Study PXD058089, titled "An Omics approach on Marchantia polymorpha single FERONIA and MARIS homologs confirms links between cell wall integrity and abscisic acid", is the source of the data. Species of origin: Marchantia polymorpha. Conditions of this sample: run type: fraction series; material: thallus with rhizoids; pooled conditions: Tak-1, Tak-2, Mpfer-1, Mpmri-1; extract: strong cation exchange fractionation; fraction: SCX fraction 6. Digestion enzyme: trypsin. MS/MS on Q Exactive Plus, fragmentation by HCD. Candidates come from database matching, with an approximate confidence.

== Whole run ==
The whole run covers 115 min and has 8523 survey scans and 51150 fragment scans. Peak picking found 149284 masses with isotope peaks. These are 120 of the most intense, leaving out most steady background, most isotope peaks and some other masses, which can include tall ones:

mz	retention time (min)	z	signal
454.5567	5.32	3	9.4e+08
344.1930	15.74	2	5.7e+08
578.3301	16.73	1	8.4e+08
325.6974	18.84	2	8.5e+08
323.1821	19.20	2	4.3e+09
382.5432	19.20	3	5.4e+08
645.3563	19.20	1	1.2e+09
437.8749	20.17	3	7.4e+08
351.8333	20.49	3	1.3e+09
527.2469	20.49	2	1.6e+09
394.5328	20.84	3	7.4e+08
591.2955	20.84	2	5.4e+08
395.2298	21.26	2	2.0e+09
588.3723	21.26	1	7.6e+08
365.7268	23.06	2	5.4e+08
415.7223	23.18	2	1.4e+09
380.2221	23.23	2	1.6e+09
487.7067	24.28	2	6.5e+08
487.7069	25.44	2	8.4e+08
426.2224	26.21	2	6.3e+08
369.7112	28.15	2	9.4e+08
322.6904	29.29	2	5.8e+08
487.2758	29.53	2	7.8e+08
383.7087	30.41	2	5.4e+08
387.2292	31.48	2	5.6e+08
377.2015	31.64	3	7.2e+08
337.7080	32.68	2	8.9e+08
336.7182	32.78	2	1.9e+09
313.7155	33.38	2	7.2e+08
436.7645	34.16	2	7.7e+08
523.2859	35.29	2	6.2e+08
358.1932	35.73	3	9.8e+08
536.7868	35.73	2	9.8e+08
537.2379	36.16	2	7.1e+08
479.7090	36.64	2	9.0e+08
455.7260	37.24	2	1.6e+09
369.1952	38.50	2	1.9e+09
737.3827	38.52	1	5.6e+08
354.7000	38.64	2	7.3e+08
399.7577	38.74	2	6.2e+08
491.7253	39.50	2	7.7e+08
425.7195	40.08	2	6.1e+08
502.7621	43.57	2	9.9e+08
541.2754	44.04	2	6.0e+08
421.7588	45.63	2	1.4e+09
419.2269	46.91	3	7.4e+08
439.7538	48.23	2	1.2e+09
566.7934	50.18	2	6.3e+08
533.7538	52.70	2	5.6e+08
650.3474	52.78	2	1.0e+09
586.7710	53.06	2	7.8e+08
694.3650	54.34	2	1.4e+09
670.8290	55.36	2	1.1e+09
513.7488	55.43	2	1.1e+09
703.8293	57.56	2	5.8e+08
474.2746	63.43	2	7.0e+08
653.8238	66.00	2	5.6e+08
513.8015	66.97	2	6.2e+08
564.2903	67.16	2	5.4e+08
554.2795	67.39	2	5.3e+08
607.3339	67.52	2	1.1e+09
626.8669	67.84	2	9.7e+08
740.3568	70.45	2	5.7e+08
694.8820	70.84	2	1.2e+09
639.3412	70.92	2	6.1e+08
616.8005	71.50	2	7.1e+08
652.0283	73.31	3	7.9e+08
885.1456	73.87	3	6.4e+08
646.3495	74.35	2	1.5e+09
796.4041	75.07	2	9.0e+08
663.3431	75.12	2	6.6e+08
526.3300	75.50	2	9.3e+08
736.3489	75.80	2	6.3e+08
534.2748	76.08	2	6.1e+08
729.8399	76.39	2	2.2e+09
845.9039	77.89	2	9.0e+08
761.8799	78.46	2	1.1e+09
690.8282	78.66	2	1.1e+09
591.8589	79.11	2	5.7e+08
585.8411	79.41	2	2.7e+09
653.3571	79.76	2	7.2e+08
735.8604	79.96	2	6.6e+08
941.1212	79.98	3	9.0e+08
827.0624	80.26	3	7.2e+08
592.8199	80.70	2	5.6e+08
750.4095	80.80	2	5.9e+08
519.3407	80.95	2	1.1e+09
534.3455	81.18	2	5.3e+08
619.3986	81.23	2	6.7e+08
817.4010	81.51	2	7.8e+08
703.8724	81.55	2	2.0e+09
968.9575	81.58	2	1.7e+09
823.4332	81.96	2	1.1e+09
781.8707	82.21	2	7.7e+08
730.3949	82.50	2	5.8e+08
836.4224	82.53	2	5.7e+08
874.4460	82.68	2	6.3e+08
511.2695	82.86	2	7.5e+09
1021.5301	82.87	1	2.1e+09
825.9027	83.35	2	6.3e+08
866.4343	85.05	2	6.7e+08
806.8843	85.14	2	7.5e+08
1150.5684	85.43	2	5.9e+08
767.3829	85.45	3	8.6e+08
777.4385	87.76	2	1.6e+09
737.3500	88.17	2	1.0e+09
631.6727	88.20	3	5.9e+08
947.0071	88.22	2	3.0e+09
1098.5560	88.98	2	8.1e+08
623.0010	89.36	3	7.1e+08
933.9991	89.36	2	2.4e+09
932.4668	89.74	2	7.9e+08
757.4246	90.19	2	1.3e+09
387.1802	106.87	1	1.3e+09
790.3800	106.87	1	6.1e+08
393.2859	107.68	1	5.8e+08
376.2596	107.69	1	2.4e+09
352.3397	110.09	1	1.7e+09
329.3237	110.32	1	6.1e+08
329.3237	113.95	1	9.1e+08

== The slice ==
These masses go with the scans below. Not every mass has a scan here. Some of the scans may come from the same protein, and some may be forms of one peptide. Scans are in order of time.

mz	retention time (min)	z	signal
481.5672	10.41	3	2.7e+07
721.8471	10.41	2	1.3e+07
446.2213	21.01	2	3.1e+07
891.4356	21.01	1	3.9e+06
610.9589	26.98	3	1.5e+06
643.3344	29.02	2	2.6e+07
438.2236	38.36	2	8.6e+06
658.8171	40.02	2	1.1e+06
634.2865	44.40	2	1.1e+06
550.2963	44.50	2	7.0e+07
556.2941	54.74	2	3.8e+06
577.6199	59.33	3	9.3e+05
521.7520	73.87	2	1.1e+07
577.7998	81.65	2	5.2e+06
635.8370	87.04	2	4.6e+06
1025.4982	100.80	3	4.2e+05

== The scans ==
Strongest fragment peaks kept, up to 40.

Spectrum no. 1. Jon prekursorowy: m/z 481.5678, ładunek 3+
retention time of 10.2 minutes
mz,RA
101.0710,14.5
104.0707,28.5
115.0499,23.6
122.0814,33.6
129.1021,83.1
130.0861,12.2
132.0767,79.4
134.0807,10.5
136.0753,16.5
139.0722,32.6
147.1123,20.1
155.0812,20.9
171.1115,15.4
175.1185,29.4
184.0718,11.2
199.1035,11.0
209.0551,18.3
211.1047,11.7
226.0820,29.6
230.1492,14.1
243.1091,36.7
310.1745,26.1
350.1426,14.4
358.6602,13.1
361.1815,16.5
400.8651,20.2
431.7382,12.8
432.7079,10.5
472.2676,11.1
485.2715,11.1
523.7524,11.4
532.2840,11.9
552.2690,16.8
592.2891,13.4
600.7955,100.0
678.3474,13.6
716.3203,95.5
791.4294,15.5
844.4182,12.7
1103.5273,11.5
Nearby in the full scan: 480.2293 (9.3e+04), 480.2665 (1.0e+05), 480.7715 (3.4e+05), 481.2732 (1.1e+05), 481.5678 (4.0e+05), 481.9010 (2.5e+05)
Fragment matches:
Imm-Q: 101.0710
y1: 175.1185
b2-NH3: 226.0820
b2: 243.1091
y6(2+): 358.6602
y3: 361.1815
y11(3+): 400.8651
int PGTTK: 485.2715
y9(2+): 523.7524
y10(2+): 552.2690
y11-NH3(2+): 592.2891
y11(2+): 600.7955
y6: 716.3203
y7: 844.4182
y10: 1103.5273
Ranked matches:
1. NQPGTTKPEEGER [0.99]
Protein: W2 domain-containing protein (Mp_1g04800, A0AAF6ALK0)

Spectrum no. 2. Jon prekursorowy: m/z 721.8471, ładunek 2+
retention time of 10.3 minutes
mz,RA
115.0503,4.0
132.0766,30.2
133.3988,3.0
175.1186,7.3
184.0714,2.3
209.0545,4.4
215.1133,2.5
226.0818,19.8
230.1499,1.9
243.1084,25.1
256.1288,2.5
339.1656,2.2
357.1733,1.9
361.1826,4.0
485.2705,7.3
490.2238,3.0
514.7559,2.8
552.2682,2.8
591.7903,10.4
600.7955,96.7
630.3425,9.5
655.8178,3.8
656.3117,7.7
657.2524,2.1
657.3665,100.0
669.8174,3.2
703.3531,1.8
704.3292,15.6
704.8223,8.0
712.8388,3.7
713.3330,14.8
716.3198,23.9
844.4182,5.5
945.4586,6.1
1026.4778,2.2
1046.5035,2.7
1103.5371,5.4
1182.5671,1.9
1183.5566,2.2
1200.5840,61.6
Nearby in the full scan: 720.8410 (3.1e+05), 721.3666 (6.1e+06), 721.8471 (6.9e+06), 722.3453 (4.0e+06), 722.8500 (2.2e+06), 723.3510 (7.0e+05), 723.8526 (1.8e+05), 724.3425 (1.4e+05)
Same neutral mass as scan 1, at another charge and at about the same time. The peaks in common include that scan's b2, y1, y3, y6, y7, y10, y10(2+) and y11(2+).
Fragment matches:
y1: 175.1186
a2: 215.1133
b2-NH3: 226.0818
int TK: 230.1499
b2: 243.1084
int PGT: 256.1288
int PGTT: 357.1733
y3: 361.1826
int PGTTK: 485.2705
y4: 490.2238
y9-H2O(2+): 514.7559
y10(2+): 552.2682
y11-H2O(2+): 591.7903
y11(2+): 600.7955
y12-H2O(2+): 655.8178
y12-NH3(2+): 656.3117
p-H2O(2+): 712.8388
p-NH3(2+): 713.3330
y6: 716.3198
y7: 844.4182
y8: 945.4586
y9: 1046.5035
y10: 1103.5371
y11-H2O: 1182.5671
y11-NH3: 1183.5566
y11: 1200.5840
Ranked matches:
1. NQPGTTKPEEGER [0.99]
Protein: W2 domain-containing protein (Mp_1g04800, A0AAF6ALK0)

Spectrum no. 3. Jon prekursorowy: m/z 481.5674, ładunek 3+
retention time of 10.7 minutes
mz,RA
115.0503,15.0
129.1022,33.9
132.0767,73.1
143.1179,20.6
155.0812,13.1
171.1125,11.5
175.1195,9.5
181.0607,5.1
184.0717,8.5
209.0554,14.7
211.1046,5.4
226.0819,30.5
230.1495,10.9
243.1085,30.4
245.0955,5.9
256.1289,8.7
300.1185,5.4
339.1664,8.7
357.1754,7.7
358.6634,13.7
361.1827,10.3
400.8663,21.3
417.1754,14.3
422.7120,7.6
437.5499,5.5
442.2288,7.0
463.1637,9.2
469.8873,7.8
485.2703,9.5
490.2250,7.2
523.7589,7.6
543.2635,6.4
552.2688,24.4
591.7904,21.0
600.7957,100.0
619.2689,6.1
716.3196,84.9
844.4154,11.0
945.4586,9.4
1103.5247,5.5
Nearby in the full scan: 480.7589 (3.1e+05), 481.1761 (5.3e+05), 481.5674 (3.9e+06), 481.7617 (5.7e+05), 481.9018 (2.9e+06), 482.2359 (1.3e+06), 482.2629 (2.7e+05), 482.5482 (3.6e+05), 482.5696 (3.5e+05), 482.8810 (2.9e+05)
Same neutral mass as scan 2, at another charge and at about the same time. Shared peaks include scan 2's y3, y4, y6, y7, y8, y10, y10(2+) and y11(2+).
Fragment matches:
int PG: 155.0812
y1: 175.1195
b2-NH3: 226.0819
int TK: 230.1495
b2: 243.1085
int PGT: 256.1289
int PGTT: 357.1754
y6(2+): 358.6634
y3: 361.1827
y11(3+): 400.8663
y7(2+): 422.7120
int PGTTK: 485.2703
y4: 490.2250
y9(2+): 523.7589
y10-H2O(2+): 543.2635
y10(2+): 552.2688
y11-H2O(2+): 591.7904
y11(2+): 600.7957
y5: 619.2689
y6: 716.3196
y7: 844.4154
y8: 945.4586
y10: 1103.5247
Ranked matches:
1. NQPGTTKPEEGER [0.99]
Protein: W2 domain-containing protein (Mp_1g04800, A0AAF6ALK0)

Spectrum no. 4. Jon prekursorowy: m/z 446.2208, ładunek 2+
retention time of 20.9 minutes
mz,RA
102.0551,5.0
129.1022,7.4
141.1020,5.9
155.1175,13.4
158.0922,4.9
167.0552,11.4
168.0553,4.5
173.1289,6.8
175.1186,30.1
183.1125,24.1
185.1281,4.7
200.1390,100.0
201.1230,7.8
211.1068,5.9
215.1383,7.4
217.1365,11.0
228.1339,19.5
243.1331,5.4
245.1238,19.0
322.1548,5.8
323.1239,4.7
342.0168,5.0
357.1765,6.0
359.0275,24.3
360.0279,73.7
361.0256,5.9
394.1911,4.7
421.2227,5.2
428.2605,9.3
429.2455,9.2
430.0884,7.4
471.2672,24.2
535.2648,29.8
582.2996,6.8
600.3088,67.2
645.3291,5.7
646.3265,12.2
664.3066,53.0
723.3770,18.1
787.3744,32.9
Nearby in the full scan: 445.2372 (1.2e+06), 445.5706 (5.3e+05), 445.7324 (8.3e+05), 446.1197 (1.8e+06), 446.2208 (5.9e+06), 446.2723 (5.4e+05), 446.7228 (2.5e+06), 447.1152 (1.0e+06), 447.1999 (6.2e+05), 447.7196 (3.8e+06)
Fragment matches:
Imm-E: 102.0551
y1-NH3: 158.0922
y1: 175.1186
a2: 200.1390
b2-NH3: 211.1068
b2: 228.1339
y2: 322.1548
b3: 357.1765
y3: 421.2227
y4-CH4SO: 471.2672
y4: 535.2648
y5-CH4SO: 600.3088
y5: 664.3066
Ranked matches:
1. NLENVM[+15.9949]R [0.99]
Protein: W2 domain-containing protein (Mp_1g04800, A0AAF6ALK0)

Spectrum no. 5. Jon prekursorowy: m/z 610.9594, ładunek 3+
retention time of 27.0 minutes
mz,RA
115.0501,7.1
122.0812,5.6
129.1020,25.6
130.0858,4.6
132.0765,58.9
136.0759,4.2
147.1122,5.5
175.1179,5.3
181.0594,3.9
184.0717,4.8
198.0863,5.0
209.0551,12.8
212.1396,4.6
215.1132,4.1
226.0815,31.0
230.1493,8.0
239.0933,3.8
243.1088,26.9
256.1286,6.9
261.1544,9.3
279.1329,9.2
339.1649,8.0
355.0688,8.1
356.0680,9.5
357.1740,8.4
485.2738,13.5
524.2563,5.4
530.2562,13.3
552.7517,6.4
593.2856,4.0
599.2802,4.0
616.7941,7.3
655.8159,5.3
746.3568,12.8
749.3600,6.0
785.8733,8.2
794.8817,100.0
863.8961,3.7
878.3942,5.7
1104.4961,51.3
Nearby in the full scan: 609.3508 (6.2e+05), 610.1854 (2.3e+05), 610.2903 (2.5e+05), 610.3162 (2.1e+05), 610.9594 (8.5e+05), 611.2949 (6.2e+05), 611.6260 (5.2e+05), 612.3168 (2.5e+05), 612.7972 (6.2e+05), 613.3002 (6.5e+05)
Relative to scan 1, the neutral mass is about 388.17 Da heavier. Recurring here: scan 1's b2. Shifted by that mass, divided by the ion's charge: that scan's y3 to 749.3600 (y6 here), y6 to 1104.4961 (y9 here), y6(2+) to 552.7517 (y9(2+) here), y10(2+) to 746.3568 (y13(2+) here), y11(2+) to 794.8817 (y14(2+) here).
Fragment matches:
Imm-Y: 136.0759
int TK-H2O: 212.1396
a2: 215.1132
b2-NH3: 226.0815
int TK: 230.1493
b2: 243.1088
int PGT: 256.1286
y2: 279.1329
int PGTT: 357.1740
int PGTTK: 485.2738
y14(3+): 530.2562
y9(2+): 552.7517
b6: 599.2802
y10(2+): 616.7941
y13(2+): 746.3568
y6: 749.3600
y14-H2O(2+): 785.8733
y14(2+): 794.8817
y7: 878.3942
y9: 1104.4961
Ranked matches:
1. NQPGTTKPEEGERQPY [0.90]
Protein: W2 domain-containing protein (Mp_1g04800, A0AAF6ALK0)

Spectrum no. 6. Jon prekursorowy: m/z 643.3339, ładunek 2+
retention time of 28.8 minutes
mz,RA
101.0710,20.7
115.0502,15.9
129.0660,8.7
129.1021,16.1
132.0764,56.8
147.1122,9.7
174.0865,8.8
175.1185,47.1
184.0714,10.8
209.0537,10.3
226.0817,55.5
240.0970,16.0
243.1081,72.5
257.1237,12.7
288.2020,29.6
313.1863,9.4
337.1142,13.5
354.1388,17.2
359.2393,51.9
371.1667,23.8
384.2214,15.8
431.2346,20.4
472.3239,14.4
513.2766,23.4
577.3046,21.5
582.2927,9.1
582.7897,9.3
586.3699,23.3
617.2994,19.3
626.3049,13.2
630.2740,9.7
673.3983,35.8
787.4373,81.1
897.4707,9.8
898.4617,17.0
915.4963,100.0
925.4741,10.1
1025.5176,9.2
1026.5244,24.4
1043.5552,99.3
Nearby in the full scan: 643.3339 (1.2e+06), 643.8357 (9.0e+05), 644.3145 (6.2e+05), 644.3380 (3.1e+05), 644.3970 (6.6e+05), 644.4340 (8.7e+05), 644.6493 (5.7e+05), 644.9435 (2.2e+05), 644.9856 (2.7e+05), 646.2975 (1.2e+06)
Fragment matches:
Imm-Q: 101.0710
y1: 175.1185
b2-NH3: 226.0817
b2: 243.1081
int QQ: 257.1237
y2: 288.2020
b3-NH3: 354.1388
y3: 359.2393
b3: 371.1667
y4: 472.3239
y9-H2O(2+): 513.2766
y10-H2O(2+): 577.3046
y5: 586.3699
y6: 673.3983
y7: 787.4373
y8: 915.4963
y9-NH3: 1026.5244
y9: 1043.5552
Ranked matches:
1. NQQQNSNLALR [0.99]
Protein: W2 domain-containing protein (Mp_1g04800, A0AAF6ALK0)

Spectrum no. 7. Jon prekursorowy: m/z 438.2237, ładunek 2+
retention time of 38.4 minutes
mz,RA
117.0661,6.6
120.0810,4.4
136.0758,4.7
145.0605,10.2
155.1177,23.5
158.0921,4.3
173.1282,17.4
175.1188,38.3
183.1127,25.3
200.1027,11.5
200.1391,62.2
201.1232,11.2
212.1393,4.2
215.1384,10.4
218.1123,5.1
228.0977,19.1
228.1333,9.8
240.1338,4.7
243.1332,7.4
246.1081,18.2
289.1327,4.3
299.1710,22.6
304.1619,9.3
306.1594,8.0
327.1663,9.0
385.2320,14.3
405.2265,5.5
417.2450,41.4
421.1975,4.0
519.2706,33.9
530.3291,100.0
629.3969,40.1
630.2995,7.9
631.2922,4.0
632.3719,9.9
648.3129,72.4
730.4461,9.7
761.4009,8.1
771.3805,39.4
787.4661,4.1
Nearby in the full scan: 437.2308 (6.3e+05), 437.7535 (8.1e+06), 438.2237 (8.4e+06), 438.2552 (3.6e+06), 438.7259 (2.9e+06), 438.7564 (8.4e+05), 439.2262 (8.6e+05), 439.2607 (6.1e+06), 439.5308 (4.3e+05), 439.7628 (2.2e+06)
Relative to scan 4, this peptide measures about 15.99 Da lighter. Shared peaks include scan 4's b2 and y1. Shifted by that mass: that scan's y2 to 306.1594, y3 to 405.2265, y4 to 519.2706, y5 to 648.3129.
Fragment matches:
y1-NH3: 158.0921
y1: 175.1188
a2: 200.1391
b2: 228.1333
y2-NH3: 289.1327
y2: 306.1594
y3: 405.2265
y4: 519.2706
y5-H2O: 630.2995
y5-NH3: 631.2922
y5: 648.3129
y6: 761.4009
Ranked matches:
1. NLENVMR [0.99]
Protein: W2 domain-containing protein (Mp_1g04800, A0AAF6ALK0)

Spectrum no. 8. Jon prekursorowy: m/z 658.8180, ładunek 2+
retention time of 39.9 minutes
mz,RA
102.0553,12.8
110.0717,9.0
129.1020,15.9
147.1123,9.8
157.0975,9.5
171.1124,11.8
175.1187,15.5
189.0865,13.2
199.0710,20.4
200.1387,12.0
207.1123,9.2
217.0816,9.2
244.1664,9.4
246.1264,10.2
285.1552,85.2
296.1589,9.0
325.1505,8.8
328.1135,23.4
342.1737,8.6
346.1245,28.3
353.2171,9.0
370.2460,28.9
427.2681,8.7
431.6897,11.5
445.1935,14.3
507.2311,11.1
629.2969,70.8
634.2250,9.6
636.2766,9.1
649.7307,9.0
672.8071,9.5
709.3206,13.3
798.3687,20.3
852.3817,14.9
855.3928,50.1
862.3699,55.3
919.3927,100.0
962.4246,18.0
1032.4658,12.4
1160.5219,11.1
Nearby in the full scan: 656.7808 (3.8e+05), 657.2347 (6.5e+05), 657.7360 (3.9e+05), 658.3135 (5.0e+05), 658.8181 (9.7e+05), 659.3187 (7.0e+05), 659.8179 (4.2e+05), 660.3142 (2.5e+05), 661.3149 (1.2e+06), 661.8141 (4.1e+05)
Fragment matches:
Imm-E: 102.0553
b2: 171.1124
y1: 175.1187
b3: 285.1552
int GNIG: 342.1737
y7(2+): 431.6897
y4: 507.2311
y5: 636.2766
y7-CH4SO: 798.3687
y8-CH4SO: 855.3928
y7: 862.3699
y8: 919.3927
Ranked matches:
1. LGNIGPEEAM[+15.9949]NR [0.99]
Protein: ACB domain-containing protein (AXG93_2024s1020, A0A176VJE2)

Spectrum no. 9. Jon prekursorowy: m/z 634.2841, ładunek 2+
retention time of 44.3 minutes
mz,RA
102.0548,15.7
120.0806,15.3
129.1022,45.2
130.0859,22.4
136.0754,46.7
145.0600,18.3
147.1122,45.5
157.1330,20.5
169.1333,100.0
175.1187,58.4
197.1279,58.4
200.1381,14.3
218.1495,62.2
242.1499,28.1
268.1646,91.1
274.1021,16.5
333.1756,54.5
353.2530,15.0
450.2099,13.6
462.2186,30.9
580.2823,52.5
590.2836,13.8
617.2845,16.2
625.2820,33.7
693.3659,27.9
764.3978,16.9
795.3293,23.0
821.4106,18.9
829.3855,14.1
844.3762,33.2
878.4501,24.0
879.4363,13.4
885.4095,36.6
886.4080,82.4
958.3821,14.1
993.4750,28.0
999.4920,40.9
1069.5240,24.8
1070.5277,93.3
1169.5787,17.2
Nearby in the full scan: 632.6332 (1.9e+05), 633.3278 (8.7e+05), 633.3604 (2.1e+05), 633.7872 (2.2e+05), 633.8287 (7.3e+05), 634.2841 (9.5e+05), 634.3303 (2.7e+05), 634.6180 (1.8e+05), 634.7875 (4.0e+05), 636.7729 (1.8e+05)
Fragment matches:
Imm-E: 102.0548
y1-H2O: 129.1022
y1-NH3: 130.0859
Imm-Y: 136.0754
y1: 147.1122
y2-H2O: 200.1381
y2: 218.1495
b2: 242.1499
y3: 333.1756
y4: 462.2186
y5: 625.2820
Ranked matches:
1. IQIHC[+47.9847]YEDAK [0.85]
2. another sequence or form [0.15]
Protein: W2 domain-containing protein (Mp_1g04800, A0AAF6ALK0)

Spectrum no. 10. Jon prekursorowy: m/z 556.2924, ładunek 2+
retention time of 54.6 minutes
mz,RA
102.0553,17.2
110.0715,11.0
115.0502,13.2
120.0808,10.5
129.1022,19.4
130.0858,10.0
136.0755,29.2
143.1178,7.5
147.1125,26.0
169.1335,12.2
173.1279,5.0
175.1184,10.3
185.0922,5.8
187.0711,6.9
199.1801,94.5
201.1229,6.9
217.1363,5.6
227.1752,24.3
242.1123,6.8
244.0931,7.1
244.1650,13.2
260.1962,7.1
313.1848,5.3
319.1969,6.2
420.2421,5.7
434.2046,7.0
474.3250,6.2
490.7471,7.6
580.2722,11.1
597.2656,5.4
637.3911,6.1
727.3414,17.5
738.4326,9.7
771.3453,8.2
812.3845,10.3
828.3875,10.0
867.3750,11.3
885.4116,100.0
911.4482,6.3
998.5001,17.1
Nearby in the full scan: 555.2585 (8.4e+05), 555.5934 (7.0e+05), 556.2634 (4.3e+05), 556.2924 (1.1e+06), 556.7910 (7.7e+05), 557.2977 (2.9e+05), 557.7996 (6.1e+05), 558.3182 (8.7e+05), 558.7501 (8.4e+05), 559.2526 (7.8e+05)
Fragment matches:
Imm-F: 120.0808
y1-H2O: 129.1022
y1-NH3: 130.0858
y1: 147.1125
a2: 199.1801
y2-NH3: 201.1229
b2: 227.1752
y3: 319.1969
y4: 420.2421
y8-H2O(2+): 434.2046
y9-H2O(2+): 490.7471
y5: 580.2722
y6: 727.3414
y7: 828.3875
y8: 885.4116
y9: 998.5001
Ranked matches:
1. LLGTFC[+57.0215]TTAK [0.99]
Protein: W2 domain-containing protein (Mp_1g04800, A0AAF6ALK0)

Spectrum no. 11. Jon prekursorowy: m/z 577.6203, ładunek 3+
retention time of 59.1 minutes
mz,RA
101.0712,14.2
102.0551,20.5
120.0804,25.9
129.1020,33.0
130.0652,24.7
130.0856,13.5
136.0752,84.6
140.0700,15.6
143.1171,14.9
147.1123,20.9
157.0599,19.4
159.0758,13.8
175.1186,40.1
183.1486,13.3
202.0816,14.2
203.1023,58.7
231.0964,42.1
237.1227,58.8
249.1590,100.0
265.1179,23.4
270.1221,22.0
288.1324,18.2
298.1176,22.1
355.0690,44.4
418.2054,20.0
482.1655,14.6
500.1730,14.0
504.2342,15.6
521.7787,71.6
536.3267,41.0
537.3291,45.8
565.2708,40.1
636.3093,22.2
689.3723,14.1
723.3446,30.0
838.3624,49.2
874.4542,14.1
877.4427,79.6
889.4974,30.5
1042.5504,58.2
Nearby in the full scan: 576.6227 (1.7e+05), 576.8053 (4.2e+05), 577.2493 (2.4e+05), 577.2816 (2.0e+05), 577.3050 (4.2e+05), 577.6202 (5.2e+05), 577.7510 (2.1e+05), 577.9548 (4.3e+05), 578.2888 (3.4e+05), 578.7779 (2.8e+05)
Fragment matches:
Imm-E: 102.0551
y1: 175.1186
a2: 203.1023
b2: 231.0964
y9(2+): 521.7787
y7: 874.4542
y9: 1042.5504
Ranked matches:
1. TEETDLPAAEELEKR [0.90]
Protein: ACB domain-containing protein (AXG93_2024s1020, A0A176VJE2)
Apparently also in the isolation window: EWDSAFQDR/2 at m/z 577.25, with y3 418.2054, y4 565.2708, y5 636.3093, y6 723.3446, y7 838.3624

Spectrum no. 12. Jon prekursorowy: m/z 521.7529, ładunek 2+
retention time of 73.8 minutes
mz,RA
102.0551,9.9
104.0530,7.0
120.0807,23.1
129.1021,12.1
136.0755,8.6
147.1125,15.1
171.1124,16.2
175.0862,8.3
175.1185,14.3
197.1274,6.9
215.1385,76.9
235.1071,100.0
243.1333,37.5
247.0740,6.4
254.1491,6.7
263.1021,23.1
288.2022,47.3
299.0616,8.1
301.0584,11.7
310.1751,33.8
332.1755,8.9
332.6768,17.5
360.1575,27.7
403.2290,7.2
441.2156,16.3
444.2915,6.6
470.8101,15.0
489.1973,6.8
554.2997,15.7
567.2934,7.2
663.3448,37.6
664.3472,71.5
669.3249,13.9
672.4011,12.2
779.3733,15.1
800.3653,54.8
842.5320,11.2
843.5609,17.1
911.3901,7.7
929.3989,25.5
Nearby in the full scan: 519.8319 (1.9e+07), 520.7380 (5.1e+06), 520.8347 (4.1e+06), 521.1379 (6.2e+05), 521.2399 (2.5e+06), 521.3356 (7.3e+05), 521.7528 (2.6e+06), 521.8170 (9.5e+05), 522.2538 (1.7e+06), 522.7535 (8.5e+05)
Fragment matches:
Imm-E: 102.0551
Imm-M: 104.0530
y1-H2O: 129.1021
Imm-Y: 136.0755
y1: 147.1125
a2: 215.1385
b2: 243.1333
y2: 310.1751
int MDL: 360.1575
y3: 441.2156
b4: 489.1973
y4: 554.2997
y5: 669.3249
y6: 800.3653
y7-H2O: 911.3901
y7: 929.3989
Ranked matches:
1. LEMDLMYK [0.99]
Protein: W2 domain-containing protein (Mp_1g04800, A0AAF6ALK0)

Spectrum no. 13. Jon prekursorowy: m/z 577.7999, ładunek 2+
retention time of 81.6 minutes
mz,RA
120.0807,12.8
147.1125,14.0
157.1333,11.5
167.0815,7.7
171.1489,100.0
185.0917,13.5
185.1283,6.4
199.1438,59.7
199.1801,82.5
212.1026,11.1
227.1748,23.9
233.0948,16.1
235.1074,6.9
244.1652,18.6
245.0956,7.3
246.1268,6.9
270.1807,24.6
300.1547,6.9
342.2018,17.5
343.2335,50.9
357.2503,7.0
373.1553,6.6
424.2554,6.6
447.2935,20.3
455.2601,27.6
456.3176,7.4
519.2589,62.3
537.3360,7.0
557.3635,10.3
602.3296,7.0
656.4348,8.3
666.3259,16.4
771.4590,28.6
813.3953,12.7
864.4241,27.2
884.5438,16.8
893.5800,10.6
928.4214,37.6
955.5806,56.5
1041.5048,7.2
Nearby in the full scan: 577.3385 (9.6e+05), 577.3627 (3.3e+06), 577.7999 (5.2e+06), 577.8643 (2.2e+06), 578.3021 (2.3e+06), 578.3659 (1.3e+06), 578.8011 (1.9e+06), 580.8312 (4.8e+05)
Fragment matches:
Imm-F: 120.0807
y1: 147.1125
a2: 199.1801
b2: 227.1748
b3: 342.2018
int PM[+15.9949]Q: 373.1553
y4-CH4SO: 455.2601
y4: 519.2589
y5-CH4SO: 602.3296
y5: 666.3259
y6: 813.3953
y7-CH4SO: 864.4241
y7: 928.4214
y8: 1041.5048
Ranked matches:
1. LLDFFPM[+15.9949]QK [0.99]
Protein: W2 domain-containing protein (Mp_1g04800, A0AAF6ALK0)
Apparently also in the isolation window: VVALDVTLPVK/2 at m/z 577.36, with b2 199.1438, b3 270.1807, y3 343.2335, y4 456.3176, y5 557.3635, y6 656.4348, y7 771.4590, y8 884.5438, y9 955.5806

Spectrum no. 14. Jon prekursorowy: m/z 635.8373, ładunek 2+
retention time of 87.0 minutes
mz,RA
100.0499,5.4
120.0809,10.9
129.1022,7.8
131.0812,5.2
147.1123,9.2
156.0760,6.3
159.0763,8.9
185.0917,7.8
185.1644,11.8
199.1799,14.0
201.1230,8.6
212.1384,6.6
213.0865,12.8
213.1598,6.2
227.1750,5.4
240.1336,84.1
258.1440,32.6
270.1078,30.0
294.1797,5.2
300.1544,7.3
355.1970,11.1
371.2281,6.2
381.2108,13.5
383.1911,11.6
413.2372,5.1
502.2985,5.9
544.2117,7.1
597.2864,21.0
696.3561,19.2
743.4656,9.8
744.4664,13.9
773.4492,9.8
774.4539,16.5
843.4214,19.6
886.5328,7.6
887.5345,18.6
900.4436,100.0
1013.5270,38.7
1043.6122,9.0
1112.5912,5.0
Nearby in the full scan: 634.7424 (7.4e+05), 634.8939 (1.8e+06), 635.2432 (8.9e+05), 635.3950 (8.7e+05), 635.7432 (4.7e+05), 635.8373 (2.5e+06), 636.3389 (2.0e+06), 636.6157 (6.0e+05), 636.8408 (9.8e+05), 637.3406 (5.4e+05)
Fragment matches:
Imm-F: 120.0809
y1-H2O: 129.1022
a2: 131.0812
y1: 147.1123
b2: 159.0763
int VL-CO: 185.1644
int TV: 201.1230
int VL: 213.1598
b3-H2O: 240.1336
b3: 258.1440
y2: 294.1797
b4: 371.2281
y3: 381.2108
y5: 597.2864
y6: 696.3561
y7: 843.4214
y8: 900.4436
y9: 1013.5270
y10: 1112.5912
Ranked matches:
1. GTVLGFVTDSFK [0.99]
Protein: W2 domain-containing protein (Mp_1g04800, A0AAF6ALK0)

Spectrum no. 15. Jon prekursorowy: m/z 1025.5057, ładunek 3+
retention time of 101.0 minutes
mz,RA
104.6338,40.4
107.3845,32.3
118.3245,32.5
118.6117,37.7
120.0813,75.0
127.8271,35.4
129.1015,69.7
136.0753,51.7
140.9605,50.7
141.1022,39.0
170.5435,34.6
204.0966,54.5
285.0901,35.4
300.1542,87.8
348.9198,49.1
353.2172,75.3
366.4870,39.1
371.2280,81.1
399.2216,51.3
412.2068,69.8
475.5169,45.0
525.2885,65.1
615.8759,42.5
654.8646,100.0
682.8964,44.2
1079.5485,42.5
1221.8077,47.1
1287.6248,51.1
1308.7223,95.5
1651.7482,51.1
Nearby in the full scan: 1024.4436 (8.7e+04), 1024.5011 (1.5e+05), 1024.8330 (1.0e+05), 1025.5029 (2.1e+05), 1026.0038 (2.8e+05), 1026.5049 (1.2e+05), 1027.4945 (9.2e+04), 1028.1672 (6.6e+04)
Fragment matches: -
Ranked matches: no reliable match

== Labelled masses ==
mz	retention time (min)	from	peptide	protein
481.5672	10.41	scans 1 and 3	NQPGTTKPEEGER	W2 domain-containing protein (A0AAF6ALK0)
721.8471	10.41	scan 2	NQPGTTKPEEGER	W2 domain-containing protein (A0AAF6ALK0)
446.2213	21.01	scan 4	NLENVM[+15.9949]R	W2 domain-containing protein (A0AAF6ALK0)
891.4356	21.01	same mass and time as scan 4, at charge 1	NLENVM[+15.9949]R	W2 domain-containing protein (A0AAF6ALK0)
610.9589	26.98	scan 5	NQPGTTKPEEGERQPY	W2 domain-containing protein (A0AAF6ALK0)
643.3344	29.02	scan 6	NQQQNSNLALR	W2 domain-containing protein (A0AAF6ALK0)
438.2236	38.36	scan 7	NLENVMR	W2 domain-containing protein (A0AAF6ALK0)
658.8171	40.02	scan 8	LGNIGPEEAM[+15.9949]NR	ACB domain-containing protein (A0A176VJE2)
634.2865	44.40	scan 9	IQIHC[+47.9847]YEDAK	W2 domain-containing protein (A0AAF6ALK0)
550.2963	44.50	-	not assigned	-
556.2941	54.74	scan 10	LLGTFC[+57.0215]TTAK	W2 domain-containing protein (A0AAF6ALK0)
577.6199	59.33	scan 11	TEETDLPAAEELEKR	ACB domain-containing protein (A0A176VJE2)
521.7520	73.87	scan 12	LEMDLMYK	W2 domain-containing protein (A0AAF6ALK0)
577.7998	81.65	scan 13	LLDFFPM[+15.9949]QK	W2 domain-containing protein (A0AAF6ALK0)
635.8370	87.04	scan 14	GTVLGFVTDSFK	W2 domain-containing protein (A0AAF6ALK0)
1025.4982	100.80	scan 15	not assigned	-

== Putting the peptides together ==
- Scans 1, 2, 3, 4, 5, 6, 7, 9, 10, 12, 13 and 14: 9 peptides of W2 domain-containing protein (Mp_1g04800, A0AAF6ALK0). These scans cover residues 76-91, 123-129, 179-190, 214-222, 309-319 and 327-354 of its 411 residues.
- Scans 8 and 11: 2 peptides of ACB domain-containing protein (AXG93_2024s1020, A0A176VJE2). These scans cover residues 97-111 and 277-288 of its 461 residues.